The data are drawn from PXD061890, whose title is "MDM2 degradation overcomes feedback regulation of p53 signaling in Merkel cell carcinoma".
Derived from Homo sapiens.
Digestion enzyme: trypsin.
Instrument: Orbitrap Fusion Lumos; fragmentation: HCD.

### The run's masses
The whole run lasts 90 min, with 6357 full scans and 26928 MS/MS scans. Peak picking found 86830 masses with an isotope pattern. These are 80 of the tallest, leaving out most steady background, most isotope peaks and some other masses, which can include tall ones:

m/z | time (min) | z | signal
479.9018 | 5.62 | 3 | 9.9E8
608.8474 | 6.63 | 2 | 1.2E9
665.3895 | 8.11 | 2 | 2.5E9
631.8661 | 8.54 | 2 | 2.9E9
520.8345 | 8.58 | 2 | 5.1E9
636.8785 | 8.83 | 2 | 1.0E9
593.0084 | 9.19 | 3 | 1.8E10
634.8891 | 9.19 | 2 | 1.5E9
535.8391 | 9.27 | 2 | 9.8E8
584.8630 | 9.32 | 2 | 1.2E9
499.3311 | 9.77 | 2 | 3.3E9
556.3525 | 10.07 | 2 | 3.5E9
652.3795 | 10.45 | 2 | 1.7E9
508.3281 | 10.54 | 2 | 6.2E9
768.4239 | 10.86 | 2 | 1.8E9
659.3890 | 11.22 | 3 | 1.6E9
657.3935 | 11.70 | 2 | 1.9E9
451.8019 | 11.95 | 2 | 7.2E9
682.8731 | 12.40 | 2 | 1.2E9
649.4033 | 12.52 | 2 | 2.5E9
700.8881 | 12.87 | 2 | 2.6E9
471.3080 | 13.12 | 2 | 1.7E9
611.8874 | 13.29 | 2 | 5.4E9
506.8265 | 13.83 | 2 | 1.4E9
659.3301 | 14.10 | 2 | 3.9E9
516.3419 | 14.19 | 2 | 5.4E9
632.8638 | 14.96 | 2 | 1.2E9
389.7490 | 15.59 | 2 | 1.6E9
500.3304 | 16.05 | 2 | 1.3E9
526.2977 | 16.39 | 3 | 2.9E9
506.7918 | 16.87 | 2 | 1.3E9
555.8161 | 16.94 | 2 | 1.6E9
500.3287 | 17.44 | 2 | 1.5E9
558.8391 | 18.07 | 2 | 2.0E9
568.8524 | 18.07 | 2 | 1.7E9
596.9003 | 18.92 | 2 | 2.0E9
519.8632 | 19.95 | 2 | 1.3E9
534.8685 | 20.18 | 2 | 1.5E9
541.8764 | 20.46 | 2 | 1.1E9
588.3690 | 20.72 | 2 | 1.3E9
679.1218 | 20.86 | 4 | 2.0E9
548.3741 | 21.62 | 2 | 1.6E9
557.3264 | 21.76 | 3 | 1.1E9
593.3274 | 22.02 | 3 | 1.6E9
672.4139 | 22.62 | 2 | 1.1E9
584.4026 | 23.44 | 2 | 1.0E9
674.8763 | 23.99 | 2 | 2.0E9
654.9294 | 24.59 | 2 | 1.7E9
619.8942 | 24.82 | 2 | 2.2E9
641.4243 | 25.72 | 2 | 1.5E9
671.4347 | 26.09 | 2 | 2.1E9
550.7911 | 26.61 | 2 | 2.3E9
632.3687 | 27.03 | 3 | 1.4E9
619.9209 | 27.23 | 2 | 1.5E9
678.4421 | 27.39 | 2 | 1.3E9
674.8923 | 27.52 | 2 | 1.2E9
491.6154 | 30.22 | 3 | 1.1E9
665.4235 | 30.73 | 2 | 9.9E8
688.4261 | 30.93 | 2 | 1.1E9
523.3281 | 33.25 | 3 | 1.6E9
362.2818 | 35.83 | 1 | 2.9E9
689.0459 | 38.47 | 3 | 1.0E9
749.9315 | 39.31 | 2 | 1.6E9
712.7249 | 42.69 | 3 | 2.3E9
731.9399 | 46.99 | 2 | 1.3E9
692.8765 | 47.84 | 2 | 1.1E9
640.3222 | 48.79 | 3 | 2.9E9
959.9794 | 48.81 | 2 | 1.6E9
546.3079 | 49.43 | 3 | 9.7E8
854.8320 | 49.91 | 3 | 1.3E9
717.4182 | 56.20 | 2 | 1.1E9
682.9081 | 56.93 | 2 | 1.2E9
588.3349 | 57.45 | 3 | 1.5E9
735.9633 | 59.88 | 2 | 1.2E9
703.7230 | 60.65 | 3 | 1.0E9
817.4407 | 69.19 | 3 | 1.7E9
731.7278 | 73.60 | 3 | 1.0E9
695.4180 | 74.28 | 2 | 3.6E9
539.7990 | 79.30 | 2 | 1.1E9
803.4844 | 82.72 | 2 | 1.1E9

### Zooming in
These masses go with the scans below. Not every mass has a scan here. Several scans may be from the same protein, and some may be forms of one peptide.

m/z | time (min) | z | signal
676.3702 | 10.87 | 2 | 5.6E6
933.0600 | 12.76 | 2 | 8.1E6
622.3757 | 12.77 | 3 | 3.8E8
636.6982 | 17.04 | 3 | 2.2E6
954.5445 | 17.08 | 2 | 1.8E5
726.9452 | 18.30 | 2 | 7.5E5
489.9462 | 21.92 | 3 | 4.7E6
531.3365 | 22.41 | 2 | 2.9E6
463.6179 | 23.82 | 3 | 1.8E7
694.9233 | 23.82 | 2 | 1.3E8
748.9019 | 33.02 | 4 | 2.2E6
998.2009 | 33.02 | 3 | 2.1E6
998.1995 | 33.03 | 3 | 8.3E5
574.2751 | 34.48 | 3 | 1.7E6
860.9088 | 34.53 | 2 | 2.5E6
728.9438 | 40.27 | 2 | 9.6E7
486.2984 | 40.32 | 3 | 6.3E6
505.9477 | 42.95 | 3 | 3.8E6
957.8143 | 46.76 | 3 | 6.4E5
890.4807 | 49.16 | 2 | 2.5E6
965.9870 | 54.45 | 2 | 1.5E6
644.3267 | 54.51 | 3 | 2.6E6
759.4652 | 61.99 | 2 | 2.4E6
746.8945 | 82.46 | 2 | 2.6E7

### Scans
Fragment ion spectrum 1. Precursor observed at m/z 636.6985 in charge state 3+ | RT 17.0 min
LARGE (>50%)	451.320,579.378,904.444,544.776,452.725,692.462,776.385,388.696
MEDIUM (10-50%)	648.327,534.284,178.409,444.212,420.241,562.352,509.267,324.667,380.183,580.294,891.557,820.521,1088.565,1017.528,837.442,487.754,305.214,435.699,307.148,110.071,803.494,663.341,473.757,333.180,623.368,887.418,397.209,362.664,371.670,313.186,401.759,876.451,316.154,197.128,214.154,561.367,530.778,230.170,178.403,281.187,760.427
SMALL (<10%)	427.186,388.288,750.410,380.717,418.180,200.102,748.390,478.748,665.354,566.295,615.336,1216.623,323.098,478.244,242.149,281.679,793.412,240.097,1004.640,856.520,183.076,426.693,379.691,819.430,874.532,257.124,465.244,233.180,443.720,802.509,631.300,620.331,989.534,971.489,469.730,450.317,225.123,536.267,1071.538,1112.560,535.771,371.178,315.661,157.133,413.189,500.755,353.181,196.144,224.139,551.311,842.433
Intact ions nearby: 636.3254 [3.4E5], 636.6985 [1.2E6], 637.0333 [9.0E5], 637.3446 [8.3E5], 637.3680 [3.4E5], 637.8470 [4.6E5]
Sequences that fit:
* [+304.2071]-N[+0.9840]NNQQLAQLQK[+304.2071] (confidence 98%)
Peak annotations:
ion	m/z
y1	451.320
y2	579.378
y3	692.462
y4	820.521
y5	891.557
y6	1004.640
b1	420.241
b2	534.284
b3	648.327
b4	776.385
b5	904.444
b6	1017.528
b7	1088.565
b8	1216.623
y2-H2O	561.367
y2-NH3	562.352
y2-NH3 2+	281.679
y4-H2O	802.509
y4-NH3	803.494
y5-NH3	874.532
b3-NH3	631.300
b5-NH3	887.418
b7-NH3	1071.538
a3	620.331
a4	748.390
a5	876.451
a6	989.534
int. AQ	200.102
int. QL-CO	214.154
int. QL	242.149
int. QQ	257.124
int. QLA	313.186
tag ion	305.214

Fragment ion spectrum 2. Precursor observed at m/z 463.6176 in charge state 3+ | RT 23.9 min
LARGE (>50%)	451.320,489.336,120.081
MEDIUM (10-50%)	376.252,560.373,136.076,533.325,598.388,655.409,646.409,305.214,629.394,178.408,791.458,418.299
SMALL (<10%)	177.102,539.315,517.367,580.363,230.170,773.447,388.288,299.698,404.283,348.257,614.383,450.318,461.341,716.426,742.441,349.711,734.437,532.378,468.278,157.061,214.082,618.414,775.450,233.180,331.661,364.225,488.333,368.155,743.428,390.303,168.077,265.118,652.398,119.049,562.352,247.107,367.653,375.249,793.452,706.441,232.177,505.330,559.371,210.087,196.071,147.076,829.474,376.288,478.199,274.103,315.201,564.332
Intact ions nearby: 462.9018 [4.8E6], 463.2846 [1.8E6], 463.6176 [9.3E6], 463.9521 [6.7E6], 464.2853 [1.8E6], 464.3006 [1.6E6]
Sequences that fit:
* [+304.2071]-ALASSGFK[+304.2071] (confidence 99%)
Peak annotations:
ion	m/z
y1	451.320
y2	598.388
y2 2+	299.698
y3	655.409
y4	742.441
y5	829.474
b1	376.252
b2	489.336
b3	560.373
b5	734.437
b6	791.458
b4-H2O	629.394
b5-H2O	716.426
b6-H2O	773.447
a1	348.257
a2	461.341
a3	532.378
a5	706.441
F immonium	120.081
tag ion	305.214

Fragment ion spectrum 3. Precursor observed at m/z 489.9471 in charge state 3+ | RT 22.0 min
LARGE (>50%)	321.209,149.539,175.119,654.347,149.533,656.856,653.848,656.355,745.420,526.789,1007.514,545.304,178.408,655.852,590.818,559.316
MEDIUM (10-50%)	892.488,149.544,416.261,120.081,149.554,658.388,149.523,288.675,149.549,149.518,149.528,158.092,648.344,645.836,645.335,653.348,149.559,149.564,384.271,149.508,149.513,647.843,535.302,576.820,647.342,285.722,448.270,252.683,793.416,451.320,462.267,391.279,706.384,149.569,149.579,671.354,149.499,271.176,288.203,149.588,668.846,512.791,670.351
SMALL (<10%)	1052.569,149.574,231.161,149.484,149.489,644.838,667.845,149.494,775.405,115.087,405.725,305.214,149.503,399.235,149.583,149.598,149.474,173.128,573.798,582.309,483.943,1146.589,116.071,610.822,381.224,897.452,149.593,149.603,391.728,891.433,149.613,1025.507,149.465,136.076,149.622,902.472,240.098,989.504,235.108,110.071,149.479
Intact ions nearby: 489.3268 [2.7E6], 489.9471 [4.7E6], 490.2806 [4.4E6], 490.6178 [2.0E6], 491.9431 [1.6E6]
Sequences that fit:
* [+304.2071]-RDFSLEQLR (confidence 99%)
Peak annotations:
ion	m/z
y1	175.119
y2	288.203
y3	416.261
y4	545.304
y5	658.388
y6	745.420
y7	892.488
y8	1007.514
b1 2+	231.161
b2 2+	288.675
b4 2+	405.725
b5 2+	462.267
b6	1052.569
b6 2+	526.789
b7 2+	590.818
y1-NH3	158.092
y2-NH3	271.176
y3-NH3	399.235
y8-H2O	989.504
b2-NH3	559.316
b3-NH3	706.384
b4-NH3	793.416
b7-NH3 2+	582.309
parent-H2O 3+	483.943
F immonium	120.081
tag ion	305.214

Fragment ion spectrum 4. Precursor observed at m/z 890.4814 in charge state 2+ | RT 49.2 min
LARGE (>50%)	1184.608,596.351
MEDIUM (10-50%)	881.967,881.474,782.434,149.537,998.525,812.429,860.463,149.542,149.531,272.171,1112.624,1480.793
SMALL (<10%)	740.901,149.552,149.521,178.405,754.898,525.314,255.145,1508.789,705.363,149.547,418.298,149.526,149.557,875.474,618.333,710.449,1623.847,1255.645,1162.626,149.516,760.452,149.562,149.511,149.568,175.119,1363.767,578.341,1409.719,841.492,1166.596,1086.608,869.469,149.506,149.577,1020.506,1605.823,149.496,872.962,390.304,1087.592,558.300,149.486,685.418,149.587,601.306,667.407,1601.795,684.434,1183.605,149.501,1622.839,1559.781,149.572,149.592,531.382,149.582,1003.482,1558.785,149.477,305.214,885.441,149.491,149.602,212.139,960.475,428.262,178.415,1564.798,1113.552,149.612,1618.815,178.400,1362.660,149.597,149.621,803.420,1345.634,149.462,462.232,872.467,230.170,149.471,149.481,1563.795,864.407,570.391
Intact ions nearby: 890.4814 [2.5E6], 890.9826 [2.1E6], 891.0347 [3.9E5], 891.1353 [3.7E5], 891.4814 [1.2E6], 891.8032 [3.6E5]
Sequences that fit: no reliable match

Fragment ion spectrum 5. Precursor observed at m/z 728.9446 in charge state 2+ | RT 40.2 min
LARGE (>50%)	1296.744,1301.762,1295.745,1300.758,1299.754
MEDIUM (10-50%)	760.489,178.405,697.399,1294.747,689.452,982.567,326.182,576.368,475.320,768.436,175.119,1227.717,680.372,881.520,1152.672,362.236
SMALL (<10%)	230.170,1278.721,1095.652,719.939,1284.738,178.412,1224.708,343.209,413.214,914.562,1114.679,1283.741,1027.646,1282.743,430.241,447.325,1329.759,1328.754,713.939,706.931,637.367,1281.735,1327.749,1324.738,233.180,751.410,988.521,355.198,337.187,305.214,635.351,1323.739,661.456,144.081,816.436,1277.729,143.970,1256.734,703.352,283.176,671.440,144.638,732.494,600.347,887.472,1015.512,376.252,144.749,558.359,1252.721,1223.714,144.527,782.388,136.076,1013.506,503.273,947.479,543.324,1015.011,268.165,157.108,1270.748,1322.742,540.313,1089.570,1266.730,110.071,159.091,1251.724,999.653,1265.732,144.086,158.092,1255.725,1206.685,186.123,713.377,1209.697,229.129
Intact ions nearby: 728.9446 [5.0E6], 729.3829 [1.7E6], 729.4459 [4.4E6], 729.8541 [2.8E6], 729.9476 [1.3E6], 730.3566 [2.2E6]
Sequences that fit:
* [+304.2071]-GLTLAPGLSPAR (confidence 99%)
Peak annotations:
ion	m/z
y1	175.119
y3	343.209
y4	430.241
y5	543.324
y6	600.347
y7	697.399
y8	768.436
y9	881.520
y10	982.567
y11	1095.652
b1	362.236
b2	475.320
b3	576.368
b4	689.452
b5	760.489
b7	914.562
b8	1027.646
b9	1114.679
y1-H2O	157.108
y1-NH3	158.092
y2-NH3	229.129
y3-NH3	326.182
y4-NH3	413.214
y7-NH3	680.372
y8-NH3	751.410
b3-H2O	558.359
b4-H2O	671.440
a2	447.325
a4	661.456
a5	732.494
a8	999.653
parent-H2O 2+	719.939
int. PGL	268.165
int. PGLS	355.198
tag ion	305.214

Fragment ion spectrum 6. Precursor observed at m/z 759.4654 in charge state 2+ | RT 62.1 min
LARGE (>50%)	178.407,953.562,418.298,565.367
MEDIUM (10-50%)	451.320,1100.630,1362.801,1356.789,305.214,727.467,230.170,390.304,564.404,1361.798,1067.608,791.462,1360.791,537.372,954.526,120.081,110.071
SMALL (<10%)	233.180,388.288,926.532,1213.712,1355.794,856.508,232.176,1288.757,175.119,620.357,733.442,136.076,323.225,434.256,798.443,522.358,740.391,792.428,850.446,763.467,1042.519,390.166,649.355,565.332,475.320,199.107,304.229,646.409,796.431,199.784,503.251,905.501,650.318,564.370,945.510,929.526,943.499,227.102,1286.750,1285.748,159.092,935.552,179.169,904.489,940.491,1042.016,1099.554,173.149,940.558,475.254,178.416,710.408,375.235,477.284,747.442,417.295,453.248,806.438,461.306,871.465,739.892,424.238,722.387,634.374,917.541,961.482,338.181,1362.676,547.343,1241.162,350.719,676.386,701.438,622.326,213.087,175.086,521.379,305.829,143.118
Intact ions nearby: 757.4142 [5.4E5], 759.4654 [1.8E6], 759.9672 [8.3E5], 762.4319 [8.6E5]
Sequences that fit:
* [+304.2071]-LFPEYLK[+304.2071] (confidence 99%)
Peak annotations:
ion	m/z
y1	451.320
y2	564.404
y3	727.467
y4	856.508
y5	953.562
y5 2+	477.284
y6	1100.630
b1	418.298
b2	565.367
b4	791.462
b5	954.526
b6	1067.608
y5-H2O	935.552
a1	390.304
a2	537.372
a4	763.467
a5	926.532
int. PE-CO	199.107
int. PE	227.102
int. PEY	390.166
int. PEYL	503.251
F immonium	120.081
Y immonium	136.076
tag ion	305.214

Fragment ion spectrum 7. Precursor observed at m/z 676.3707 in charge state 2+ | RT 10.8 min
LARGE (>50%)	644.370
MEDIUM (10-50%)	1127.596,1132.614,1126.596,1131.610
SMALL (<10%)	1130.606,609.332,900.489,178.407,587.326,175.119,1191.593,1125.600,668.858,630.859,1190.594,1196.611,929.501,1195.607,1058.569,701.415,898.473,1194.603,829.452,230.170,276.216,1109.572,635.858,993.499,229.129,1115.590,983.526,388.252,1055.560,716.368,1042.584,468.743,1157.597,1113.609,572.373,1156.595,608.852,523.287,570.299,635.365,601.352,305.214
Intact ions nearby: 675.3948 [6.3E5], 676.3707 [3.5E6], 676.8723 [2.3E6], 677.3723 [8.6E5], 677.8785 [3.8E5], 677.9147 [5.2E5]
Sequences that fit:
* [+304.2071]-M[+15.9949]ALENGGLAR (confidence 90%)
Peak annotations:
ion	m/z
y1	175.119
y6	587.326
y7	716.368
y8	829.452
y9	900.489
b2	523.287
b7	993.499
y2-NH3	229.129
y6-NH3	570.299
b3-CH4SO	572.373
b4-CH4SO	701.415
b7-CH4SO	929.501
b8-CH4SO	1042.584
parent-CH4SO 2+	644.370
tag ion	305.214

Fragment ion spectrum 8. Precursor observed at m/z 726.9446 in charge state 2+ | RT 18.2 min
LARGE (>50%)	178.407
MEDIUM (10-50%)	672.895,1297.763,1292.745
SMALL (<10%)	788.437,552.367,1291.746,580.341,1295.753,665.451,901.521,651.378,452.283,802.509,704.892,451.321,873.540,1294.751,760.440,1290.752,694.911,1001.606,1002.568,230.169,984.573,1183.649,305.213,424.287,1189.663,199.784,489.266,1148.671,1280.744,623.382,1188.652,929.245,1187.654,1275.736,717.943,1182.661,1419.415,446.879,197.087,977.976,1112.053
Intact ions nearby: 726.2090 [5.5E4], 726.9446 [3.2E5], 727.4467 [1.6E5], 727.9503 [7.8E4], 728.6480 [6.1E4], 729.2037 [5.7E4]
Sequences that fit:
* [+304.2071]-FQAHLTK[+304.2071] (confidence 99%)
Peak annotations:
ion	m/z
y1	451.321
y2	552.367
y3	665.451
y4	802.509
y5	873.540
y6	1001.606
b1	452.283
b2	580.341
b3	651.378
b4	788.437
b5	901.521
b6	1002.568
a1	424.287
a3	623.382
a4	760.440
parent-H2O 2+	717.943
tag ion	305.213

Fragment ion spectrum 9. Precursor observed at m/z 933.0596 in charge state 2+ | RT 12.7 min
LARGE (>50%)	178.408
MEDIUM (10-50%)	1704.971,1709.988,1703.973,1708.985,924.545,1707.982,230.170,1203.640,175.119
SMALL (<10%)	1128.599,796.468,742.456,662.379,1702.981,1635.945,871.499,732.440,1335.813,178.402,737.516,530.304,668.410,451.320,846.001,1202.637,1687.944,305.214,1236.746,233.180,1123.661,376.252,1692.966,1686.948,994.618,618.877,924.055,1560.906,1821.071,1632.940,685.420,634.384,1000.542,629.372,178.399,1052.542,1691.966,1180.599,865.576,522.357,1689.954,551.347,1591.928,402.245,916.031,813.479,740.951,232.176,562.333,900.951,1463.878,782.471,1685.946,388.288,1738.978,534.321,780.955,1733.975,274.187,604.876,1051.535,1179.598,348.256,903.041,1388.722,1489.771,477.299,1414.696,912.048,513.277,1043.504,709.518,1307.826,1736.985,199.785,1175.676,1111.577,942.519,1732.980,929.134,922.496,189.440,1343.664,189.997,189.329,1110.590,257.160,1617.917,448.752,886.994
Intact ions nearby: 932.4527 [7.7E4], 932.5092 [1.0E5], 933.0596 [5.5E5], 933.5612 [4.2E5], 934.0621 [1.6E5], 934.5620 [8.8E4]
Sequences that fit:
* [+304.2071]-K[+304.2071]QEELVQQVR (confidence 99%)
Peak annotations:
ion	m/z
y1	175.119
y2	274.187
y3	402.245
y4	530.304
y5	629.372
y6	742.456
y7	871.499
y8	1000.542
y9	1128.599
b1	737.516
b2	865.576
b3	994.618
b4	1123.661
b5	1236.746
b5 2+	618.877
b6	1335.813
b6 2+	668.410
b7	1463.878
b7 2+	732.440
b8	1591.928
b8 2+	796.468
b9 2+	846.001
y2-NH3	257.160
y4-NH3	513.277
y9-H2O	1110.590
y9-NH3	1111.577
a1	709.518
a6	1307.826
parent-H2O 2+	924.055
parent-NH3 2+	924.545
tag ion	305.214

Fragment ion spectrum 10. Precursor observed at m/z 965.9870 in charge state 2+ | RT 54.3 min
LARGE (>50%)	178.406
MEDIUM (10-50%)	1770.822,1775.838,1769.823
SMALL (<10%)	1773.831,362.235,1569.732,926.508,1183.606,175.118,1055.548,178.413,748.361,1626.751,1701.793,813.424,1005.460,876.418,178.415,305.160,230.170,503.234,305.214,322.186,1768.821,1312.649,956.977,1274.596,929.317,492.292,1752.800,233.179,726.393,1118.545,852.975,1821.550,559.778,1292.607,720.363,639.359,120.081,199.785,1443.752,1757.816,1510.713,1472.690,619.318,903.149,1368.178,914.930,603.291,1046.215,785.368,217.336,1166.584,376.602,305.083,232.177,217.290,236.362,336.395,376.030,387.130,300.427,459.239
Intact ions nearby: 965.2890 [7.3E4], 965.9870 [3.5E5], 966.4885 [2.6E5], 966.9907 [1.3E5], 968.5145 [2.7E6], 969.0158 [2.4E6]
Sequences that fit:
* [+304.2071]-GPC[+57.0215]EQELSSFAVFR (confidence 99%)
Peak annotations:
ion	m/z
y1	175.118
y2	322.186
y4	492.292
y5	639.359
y6	726.393
y7	813.424
y8	926.508
y9	1055.548
y10	1183.606
y11	1312.649
y12	1472.690
y13	1569.732
y13 2+	785.368
b1	362.235
b3	619.318
b4	748.361
b5	876.418
b6	1005.460
b7	1118.545
b9	1292.607
b11	1510.713
y2-NH3	305.160
y10-NH3	1166.584
b9-H2O	1274.596
a4	720.363
parent-H2O 2+	956.977
int. PC[+57.0215]E	387.130
F immonium	120.081
tag ion	305.214

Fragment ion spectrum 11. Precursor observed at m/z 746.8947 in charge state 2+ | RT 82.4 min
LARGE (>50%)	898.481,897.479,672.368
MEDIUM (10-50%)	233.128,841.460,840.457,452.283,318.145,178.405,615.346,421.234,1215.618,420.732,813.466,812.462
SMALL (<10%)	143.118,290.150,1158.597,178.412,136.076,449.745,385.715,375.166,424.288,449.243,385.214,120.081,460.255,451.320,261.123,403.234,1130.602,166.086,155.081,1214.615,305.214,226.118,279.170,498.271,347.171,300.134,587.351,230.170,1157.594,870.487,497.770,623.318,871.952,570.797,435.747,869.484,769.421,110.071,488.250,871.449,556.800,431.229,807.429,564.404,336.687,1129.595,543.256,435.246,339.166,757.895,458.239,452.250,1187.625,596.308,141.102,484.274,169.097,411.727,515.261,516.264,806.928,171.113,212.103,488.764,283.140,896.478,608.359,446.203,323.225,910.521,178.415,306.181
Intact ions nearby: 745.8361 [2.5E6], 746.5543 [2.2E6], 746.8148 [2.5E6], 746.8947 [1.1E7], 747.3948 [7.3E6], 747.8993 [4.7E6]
Sequences that fit:
* [+304.2071]-FYGPAGPYGIF (confidence 99%)
Peak annotations:
ion	m/z
y1	166.086
y2	279.170
y5	596.308
b1	452.283
b2	615.346
b3	672.368
b4	769.421
b5	840.457
b6	897.479
b8	1157.594
b9	1214.615
a1	424.288
a2	587.351
a5	812.462
a6	869.484
a8	1129.595
int. GPA	226.118
int. GPAG	283.140
int. YGP	318.145
int. GPYG	375.166
int. PYGI	431.229
int. PAGPYG	543.256
F immonium	120.081
Y immonium	136.076
tag ion	305.214

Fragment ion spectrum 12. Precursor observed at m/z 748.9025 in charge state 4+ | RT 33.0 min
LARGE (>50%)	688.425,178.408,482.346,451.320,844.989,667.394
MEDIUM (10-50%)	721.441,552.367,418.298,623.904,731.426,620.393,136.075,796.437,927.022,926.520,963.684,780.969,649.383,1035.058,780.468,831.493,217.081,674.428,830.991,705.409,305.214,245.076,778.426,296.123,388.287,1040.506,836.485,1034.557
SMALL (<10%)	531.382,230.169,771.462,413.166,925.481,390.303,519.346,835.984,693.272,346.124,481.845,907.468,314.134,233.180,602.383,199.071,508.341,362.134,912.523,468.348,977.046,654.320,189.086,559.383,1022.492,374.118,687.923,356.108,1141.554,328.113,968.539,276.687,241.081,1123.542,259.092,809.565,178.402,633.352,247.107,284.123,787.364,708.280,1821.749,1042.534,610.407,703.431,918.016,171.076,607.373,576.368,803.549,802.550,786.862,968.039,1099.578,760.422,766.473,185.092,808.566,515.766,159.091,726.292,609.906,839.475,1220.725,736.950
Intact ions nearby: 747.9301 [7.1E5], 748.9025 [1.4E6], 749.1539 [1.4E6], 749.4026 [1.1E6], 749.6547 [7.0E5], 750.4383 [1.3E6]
Sequences that fit:
* [+304.2071]-LLK[+304.2071]PGEEPSEYTDEEDTK[+304.2071] (confidence 99%)
Peak annotations:
ion	m/z
y1	451.320
y2	552.367
y2 2+	276.687
y3	667.394
y4	796.437
y5	925.481
y6	1040.506
y7	1141.554
b1	418.298
b2	531.382
b3	963.684
b3 2+	482.346
b5 2+	559.383
b6 2+	623.904
b7 2+	688.425
b8 2+	736.950
b9 2+	780.468
b10 2+	844.989
b11 2+	926.520
b12 2+	977.046
b13 2+	1034.557
y3-H2O	649.383
y4-H2O	778.426
y5-H2O	907.468
y6-H2O	1022.492
y7-H2O	1123.542
b9-H2O 2+	771.462
b10-H2O 2+	835.984
b12-H2O 2+	968.039
b12-NH3 2+	968.539
a1	390.303
int. PS	185.092
int. SE-CO	189.086
int. SE-H2O	199.071
int. SE	217.081
int. EE-H2O	241.081
int. DE	245.076
int. EE	259.092
int. PGE	284.123
int. EPS-H2O	296.123
int. EPS	314.134
int. TDE-H2O	328.113
int. TDE	346.124
int. DEE-H2O	356.108
int. DEE	374.118
int. PGEE	413.166
int. PSEYTD	693.272
Y immonium	136.075
tag ion	305.214
b9 2+ M+1	780.969
b10-H2O 2+ M+1	836.485
b11 2+ M+1	927.022
b13 2+ M+1	1035.058

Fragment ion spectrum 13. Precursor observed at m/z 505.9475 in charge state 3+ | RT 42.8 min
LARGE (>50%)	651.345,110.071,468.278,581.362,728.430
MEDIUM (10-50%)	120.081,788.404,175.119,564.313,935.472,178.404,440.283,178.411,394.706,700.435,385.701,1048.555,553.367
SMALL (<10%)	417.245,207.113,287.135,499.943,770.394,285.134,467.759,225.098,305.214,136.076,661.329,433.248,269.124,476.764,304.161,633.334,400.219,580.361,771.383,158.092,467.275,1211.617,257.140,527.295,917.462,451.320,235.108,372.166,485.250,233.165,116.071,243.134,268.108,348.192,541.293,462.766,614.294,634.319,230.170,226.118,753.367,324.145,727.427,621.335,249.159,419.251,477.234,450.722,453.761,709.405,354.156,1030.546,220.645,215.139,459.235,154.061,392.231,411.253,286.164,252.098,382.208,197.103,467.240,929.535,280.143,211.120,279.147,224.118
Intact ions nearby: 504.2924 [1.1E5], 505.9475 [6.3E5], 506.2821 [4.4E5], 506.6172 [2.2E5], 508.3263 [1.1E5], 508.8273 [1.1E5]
Sequences that fit:
* [+304.2071]-YIFHSFIER (confidence 99%)
Peak annotations:
ion	m/z
y1	175.119
y2	304.161
y3	417.245
y4	564.313
y5	651.345
y6	788.404
y6 2+	394.706
y7	935.472
y8	1048.555
b1	468.278
b2	581.362
b3	728.430
b4 2+	433.248
b5 2+	476.764
y1-NH3	158.092
y2-NH3	287.135
y3-NH3	400.219
y5-H2O	633.334
y5-NH3	634.319
y6-H2O	770.394
y6-NH3	771.383
y6-H2O 2+	385.701
y7-H2O	917.462
y7-H2O 2+	459.235
y8-H2O	1030.546
b5-H2O 2+	467.759
b6-H2O 2+	541.293
a1	440.283
a2	553.367
a3	700.435
parent-H2O 3+	499.943
int. HS-CO	197.103
int. SF-CO	207.113
int. IE-CO	215.139
int. HS	225.098
int. SF	235.108
int. IE	243.134
int. FH-CO	257.140
int. FH	285.134
int. SFI	348.192
int. FHS-H2O	354.156
int. FHS	372.166
int. SFIE	477.234
int. IFHS	485.250
H immonium	110.071
F immonium	120.081
Y immonium	136.076
tag ion	305.214

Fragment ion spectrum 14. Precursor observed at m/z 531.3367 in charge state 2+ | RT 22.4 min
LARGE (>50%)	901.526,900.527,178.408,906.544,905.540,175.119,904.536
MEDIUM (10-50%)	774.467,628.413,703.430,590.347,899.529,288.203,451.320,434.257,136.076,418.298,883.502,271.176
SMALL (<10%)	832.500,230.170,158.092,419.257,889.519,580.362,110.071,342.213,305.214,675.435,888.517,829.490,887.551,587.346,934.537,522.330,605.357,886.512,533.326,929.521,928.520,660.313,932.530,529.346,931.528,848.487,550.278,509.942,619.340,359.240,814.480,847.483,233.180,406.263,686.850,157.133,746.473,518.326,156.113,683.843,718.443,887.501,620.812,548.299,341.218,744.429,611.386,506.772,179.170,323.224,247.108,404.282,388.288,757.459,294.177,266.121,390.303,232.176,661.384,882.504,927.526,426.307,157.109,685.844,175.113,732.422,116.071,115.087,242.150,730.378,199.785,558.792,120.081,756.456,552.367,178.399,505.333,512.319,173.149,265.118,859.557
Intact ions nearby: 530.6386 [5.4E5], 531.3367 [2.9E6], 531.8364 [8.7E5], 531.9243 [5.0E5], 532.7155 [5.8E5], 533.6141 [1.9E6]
Sequences that fit:
* [+304.2071]-EVGLALR (confidence 98%)
Peak annotations:
ion	m/z
y1	175.119
y2	288.203
y3	359.240
y5	529.346
y6	628.413
b1	434.257
b2	533.326
b3	590.347
b4	703.430
b5	774.467
b6	887.551
y1-H2O	157.109
y1-NH3	158.092
y2-NH3	271.176
y3-NH3	342.213
y5-NH3	512.319
y6-NH3	611.386
b5-H2O	756.456
a1	406.263
a2	505.333
a4	675.435
a5	746.473
a6	859.557
parent-H2O 2+	522.330
int. GLA	242.150
int. VGLA	341.218
tag ion	305.214

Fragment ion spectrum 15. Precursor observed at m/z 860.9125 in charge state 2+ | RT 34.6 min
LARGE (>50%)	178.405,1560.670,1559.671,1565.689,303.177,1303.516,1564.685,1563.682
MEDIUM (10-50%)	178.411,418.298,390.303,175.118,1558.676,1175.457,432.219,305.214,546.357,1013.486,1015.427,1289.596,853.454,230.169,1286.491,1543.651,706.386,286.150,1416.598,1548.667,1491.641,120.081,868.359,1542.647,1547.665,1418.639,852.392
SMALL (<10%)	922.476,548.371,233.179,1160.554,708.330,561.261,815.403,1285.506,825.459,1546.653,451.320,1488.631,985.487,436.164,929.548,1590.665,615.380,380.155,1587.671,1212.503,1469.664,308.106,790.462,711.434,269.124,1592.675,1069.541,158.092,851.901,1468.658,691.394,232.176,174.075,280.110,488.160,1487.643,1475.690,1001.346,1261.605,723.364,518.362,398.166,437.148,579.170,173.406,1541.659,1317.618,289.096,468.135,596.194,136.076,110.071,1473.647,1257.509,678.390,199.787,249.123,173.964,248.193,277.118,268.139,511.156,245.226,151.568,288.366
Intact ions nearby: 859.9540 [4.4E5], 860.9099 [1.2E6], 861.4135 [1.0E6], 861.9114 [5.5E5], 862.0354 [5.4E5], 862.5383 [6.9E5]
Sequences that fit:
* [+304.2071]-IQC[+57.0215]FC[+57.0215]FEEQR (confidence 99%)
Peak annotations:
ion	m/z
y1	175.118
y2	303.177
y3	432.219
y4	561.261
y5	708.330
y6	868.359
y7	1015.427
y8	1175.457
y9	1303.516
b1	418.298
b2	546.357
b3	706.386
b4	853.454
b5	1013.486
b6	1160.554
b7	1289.596
b8	1418.639
y1-NH3	158.092
y2-NH3	286.150
y9-H2O	1285.506
y9-NH3	1286.491
a1	390.303
a2	518.362
a3	678.390
a4	825.459
a5	985.487
a7	1261.605
parent-H2O 2+	851.901
parent-NH3 2+	852.392
int. QC[+57.0215]F	436.164
int. C[+57.0215]FE	437.148
int. C[+57.0215]FC[+57.0215]	468.135
int. QC[+57.0215]FC[+57.0215]	596.194
F immonium	120.081
tag ion	305.214

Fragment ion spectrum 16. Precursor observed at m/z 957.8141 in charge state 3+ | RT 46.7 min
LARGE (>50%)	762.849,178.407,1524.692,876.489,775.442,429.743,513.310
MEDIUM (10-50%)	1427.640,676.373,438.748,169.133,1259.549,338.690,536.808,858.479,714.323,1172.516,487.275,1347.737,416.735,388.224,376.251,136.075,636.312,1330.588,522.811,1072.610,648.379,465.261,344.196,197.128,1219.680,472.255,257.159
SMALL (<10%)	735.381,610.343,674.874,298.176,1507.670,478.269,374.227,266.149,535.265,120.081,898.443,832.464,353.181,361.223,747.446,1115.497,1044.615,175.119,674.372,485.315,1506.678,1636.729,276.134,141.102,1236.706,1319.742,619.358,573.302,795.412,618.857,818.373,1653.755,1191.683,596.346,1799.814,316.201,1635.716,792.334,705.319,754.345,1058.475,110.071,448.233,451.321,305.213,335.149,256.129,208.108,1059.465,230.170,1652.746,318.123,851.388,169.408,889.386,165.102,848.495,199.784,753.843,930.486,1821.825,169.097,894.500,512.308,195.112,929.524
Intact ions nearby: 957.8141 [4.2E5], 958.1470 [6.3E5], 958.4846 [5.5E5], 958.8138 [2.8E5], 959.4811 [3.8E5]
Sequences that fit:
* [+304.2071]-AHYVTPVFQPPASGGC[+57.0215]YVTSLC[+57.0215]R (confidence 99%)
Peak annotations:
ion	m/z
y1	175.119
y2	335.149
y3	448.233
y4	535.265
y5	636.312
y6	735.381
y7	898.443
y8	1058.475
y9	1115.497
y10	1172.516
y11	1259.549
y12	1330.588
y13	1427.640
y13 2+	714.323
y14	1524.692
y14 2+	762.849
y15	1652.746
y16	1799.814
b1	376.251
b2	513.310
b2 2+	257.159
b3	676.373
b3 2+	338.690
b4	775.442
b4 2+	388.224
b5	876.489
b5 2+	438.748
b6 2+	487.275
b7	1072.610
b7 2+	536.808
b8	1219.680
b8 2+	610.343
b9	1347.737
b9 2+	674.372
y2-NH3	318.123
y13-H2O 2+	705.319
y14-H2O	1506.678
y14-NH3	1507.670
y14-H2O 2+	753.843
y15-NH3	1635.716
y15-NH3 2+	818.373
b5-H2O	858.479
b5-H2O 2+	429.743
b6-H2O 2+	478.269
a2	485.315
a3	648.379
a4	747.446
a5	848.495
a7	1044.615
a8	1191.683
a9	1319.742
int. PA-CO	141.102
int. PA	169.097
int. PV-CO	169.133
int. PP	195.112
int. PV	197.128
int. PAS	256.129
int. PPA	266.149
int. FQ	276.134
int. VTP	298.176
int. PVF	344.196
int. PPAS	353.181
int. PVFQ	472.255
H immonium	110.071
F immonium	120.081
Y immonium	136.075
tag ion	305.213
b9 2+ M+1	674.874
y14-H2O 2+ M+1	754.345
y15-NH3 M+1	1636.729
y15 M+1	1653.755

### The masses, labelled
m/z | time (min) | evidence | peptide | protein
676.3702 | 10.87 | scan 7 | [+304.2071]-M[+15.9949]ALENGGLAR | ITIH4 of Bos taurus, a contaminant
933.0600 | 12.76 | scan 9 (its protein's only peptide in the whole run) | [+304.2071]-K[+304.2071]QEELVQQVR | MBD3 (rests on one peptide)
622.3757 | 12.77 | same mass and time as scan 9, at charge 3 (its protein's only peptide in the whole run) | [+304.2071]-K[+304.2071]QEELVQQVR | MBD3 (rests on one peptide)
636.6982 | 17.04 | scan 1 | [+304.2071]-N[+0.9840]NNQQLAQLQK[+304.2071] | NCKAP1
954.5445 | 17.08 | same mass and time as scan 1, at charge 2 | [+304.2071]-N[+0.9840]NNQQLAQLQK[+304.2071] | NCKAP1
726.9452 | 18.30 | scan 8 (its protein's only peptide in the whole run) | [+304.2071]-FQAHLTK[+304.2071] | AAR2 (rests on one peptide)
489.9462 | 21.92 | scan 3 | [+304.2071]-RDFSLEQLR | PGRMC2
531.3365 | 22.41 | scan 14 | [+304.2071]-EVGLALR | PTK2 (or a close relative)
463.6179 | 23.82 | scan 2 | [+304.2071]-ALASSGFK[+304.2071] | IRF2BP1
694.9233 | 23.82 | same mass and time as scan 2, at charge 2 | [+304.2071]-ALASSGFK[+304.2071] | IRF2BP1
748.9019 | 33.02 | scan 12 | [+304.2071]-LLK[+304.2071]PGEEPSEYTDEEDTK[+304.2071] | PGRMC2
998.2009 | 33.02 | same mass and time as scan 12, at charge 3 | [+304.2071]-LLK[+304.2071]PGEEPSEYTDEEDTK[+304.2071] | PGRMC2
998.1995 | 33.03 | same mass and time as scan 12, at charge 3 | [+304.2071]-LLK[+304.2071]PGEEPSEYTDEEDTK[+304.2071] | PGRMC2
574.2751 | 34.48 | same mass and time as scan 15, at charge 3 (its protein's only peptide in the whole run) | [+304.2071]-IQC[+57.0215]FC[+57.0215]FEEQR | COX11 (rests on one peptide)
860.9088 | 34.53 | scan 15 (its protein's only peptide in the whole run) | [+304.2071]-IQC[+57.0215]FC[+57.0215]FEEQR | COX11 (rests on one peptide)
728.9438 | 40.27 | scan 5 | [+304.2071]-GLTLAPGLSPAR | IRF2BP1
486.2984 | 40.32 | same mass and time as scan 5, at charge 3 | [+304.2071]-GLTLAPGLSPAR | IRF2BP1
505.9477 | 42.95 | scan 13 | [+304.2071]-YIFHSFIER | ITIH4 of Bos taurus, a contaminant
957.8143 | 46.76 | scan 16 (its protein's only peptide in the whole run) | [+304.2071]-AHYVTPVFQPPASGGC[+57.0215]YVTSLC[+57.0215]R | ARSF (rests on one peptide)
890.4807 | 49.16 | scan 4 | unassigned | -
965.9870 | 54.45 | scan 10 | [+304.2071]-GPC[+57.0215]EQELSSFAVFR | KMT2D
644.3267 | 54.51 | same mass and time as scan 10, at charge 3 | [+304.2071]-GPC[+57.0215]EQELSSFAVFR | KMT2D
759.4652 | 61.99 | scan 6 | [+304.2071]-LFPEYLK[+304.2071] | KMT2D
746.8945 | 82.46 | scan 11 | [+304.2071]-FYGPAGPYGIF | PGRMC2

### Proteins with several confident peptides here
- Scans 2 and 5: 2 peptides of Interferon regulatory factor 2-binding protein 1 (IRF2BP1, Q8IU81). These scans cover residues 178-189 and 307-314 of its 584 residues.
- Scans 3, 11 and 12: 3 peptides of Membrane-associated progesterone receptor component 2 (PGRMC2, O15173). These scans cover residues 101-109, 136-146 and 200-217 of its 223 residues.
- Scans 6 and 10: 2 peptides of Histone-lysine N-methyltransferase 2D (KMT2D, O14686). These scans cover residues 5140-5153 and 5283-5289 of its 5537 residues.
- Scans 7 and 13: 2 peptides of Inter-alpha-trypsin inhibitor heavy chain H4 (ITIH4, Q3T052, Bos taurus), a common contaminant. These scans cover residues 430-439 and 539-547 of its 916 residues.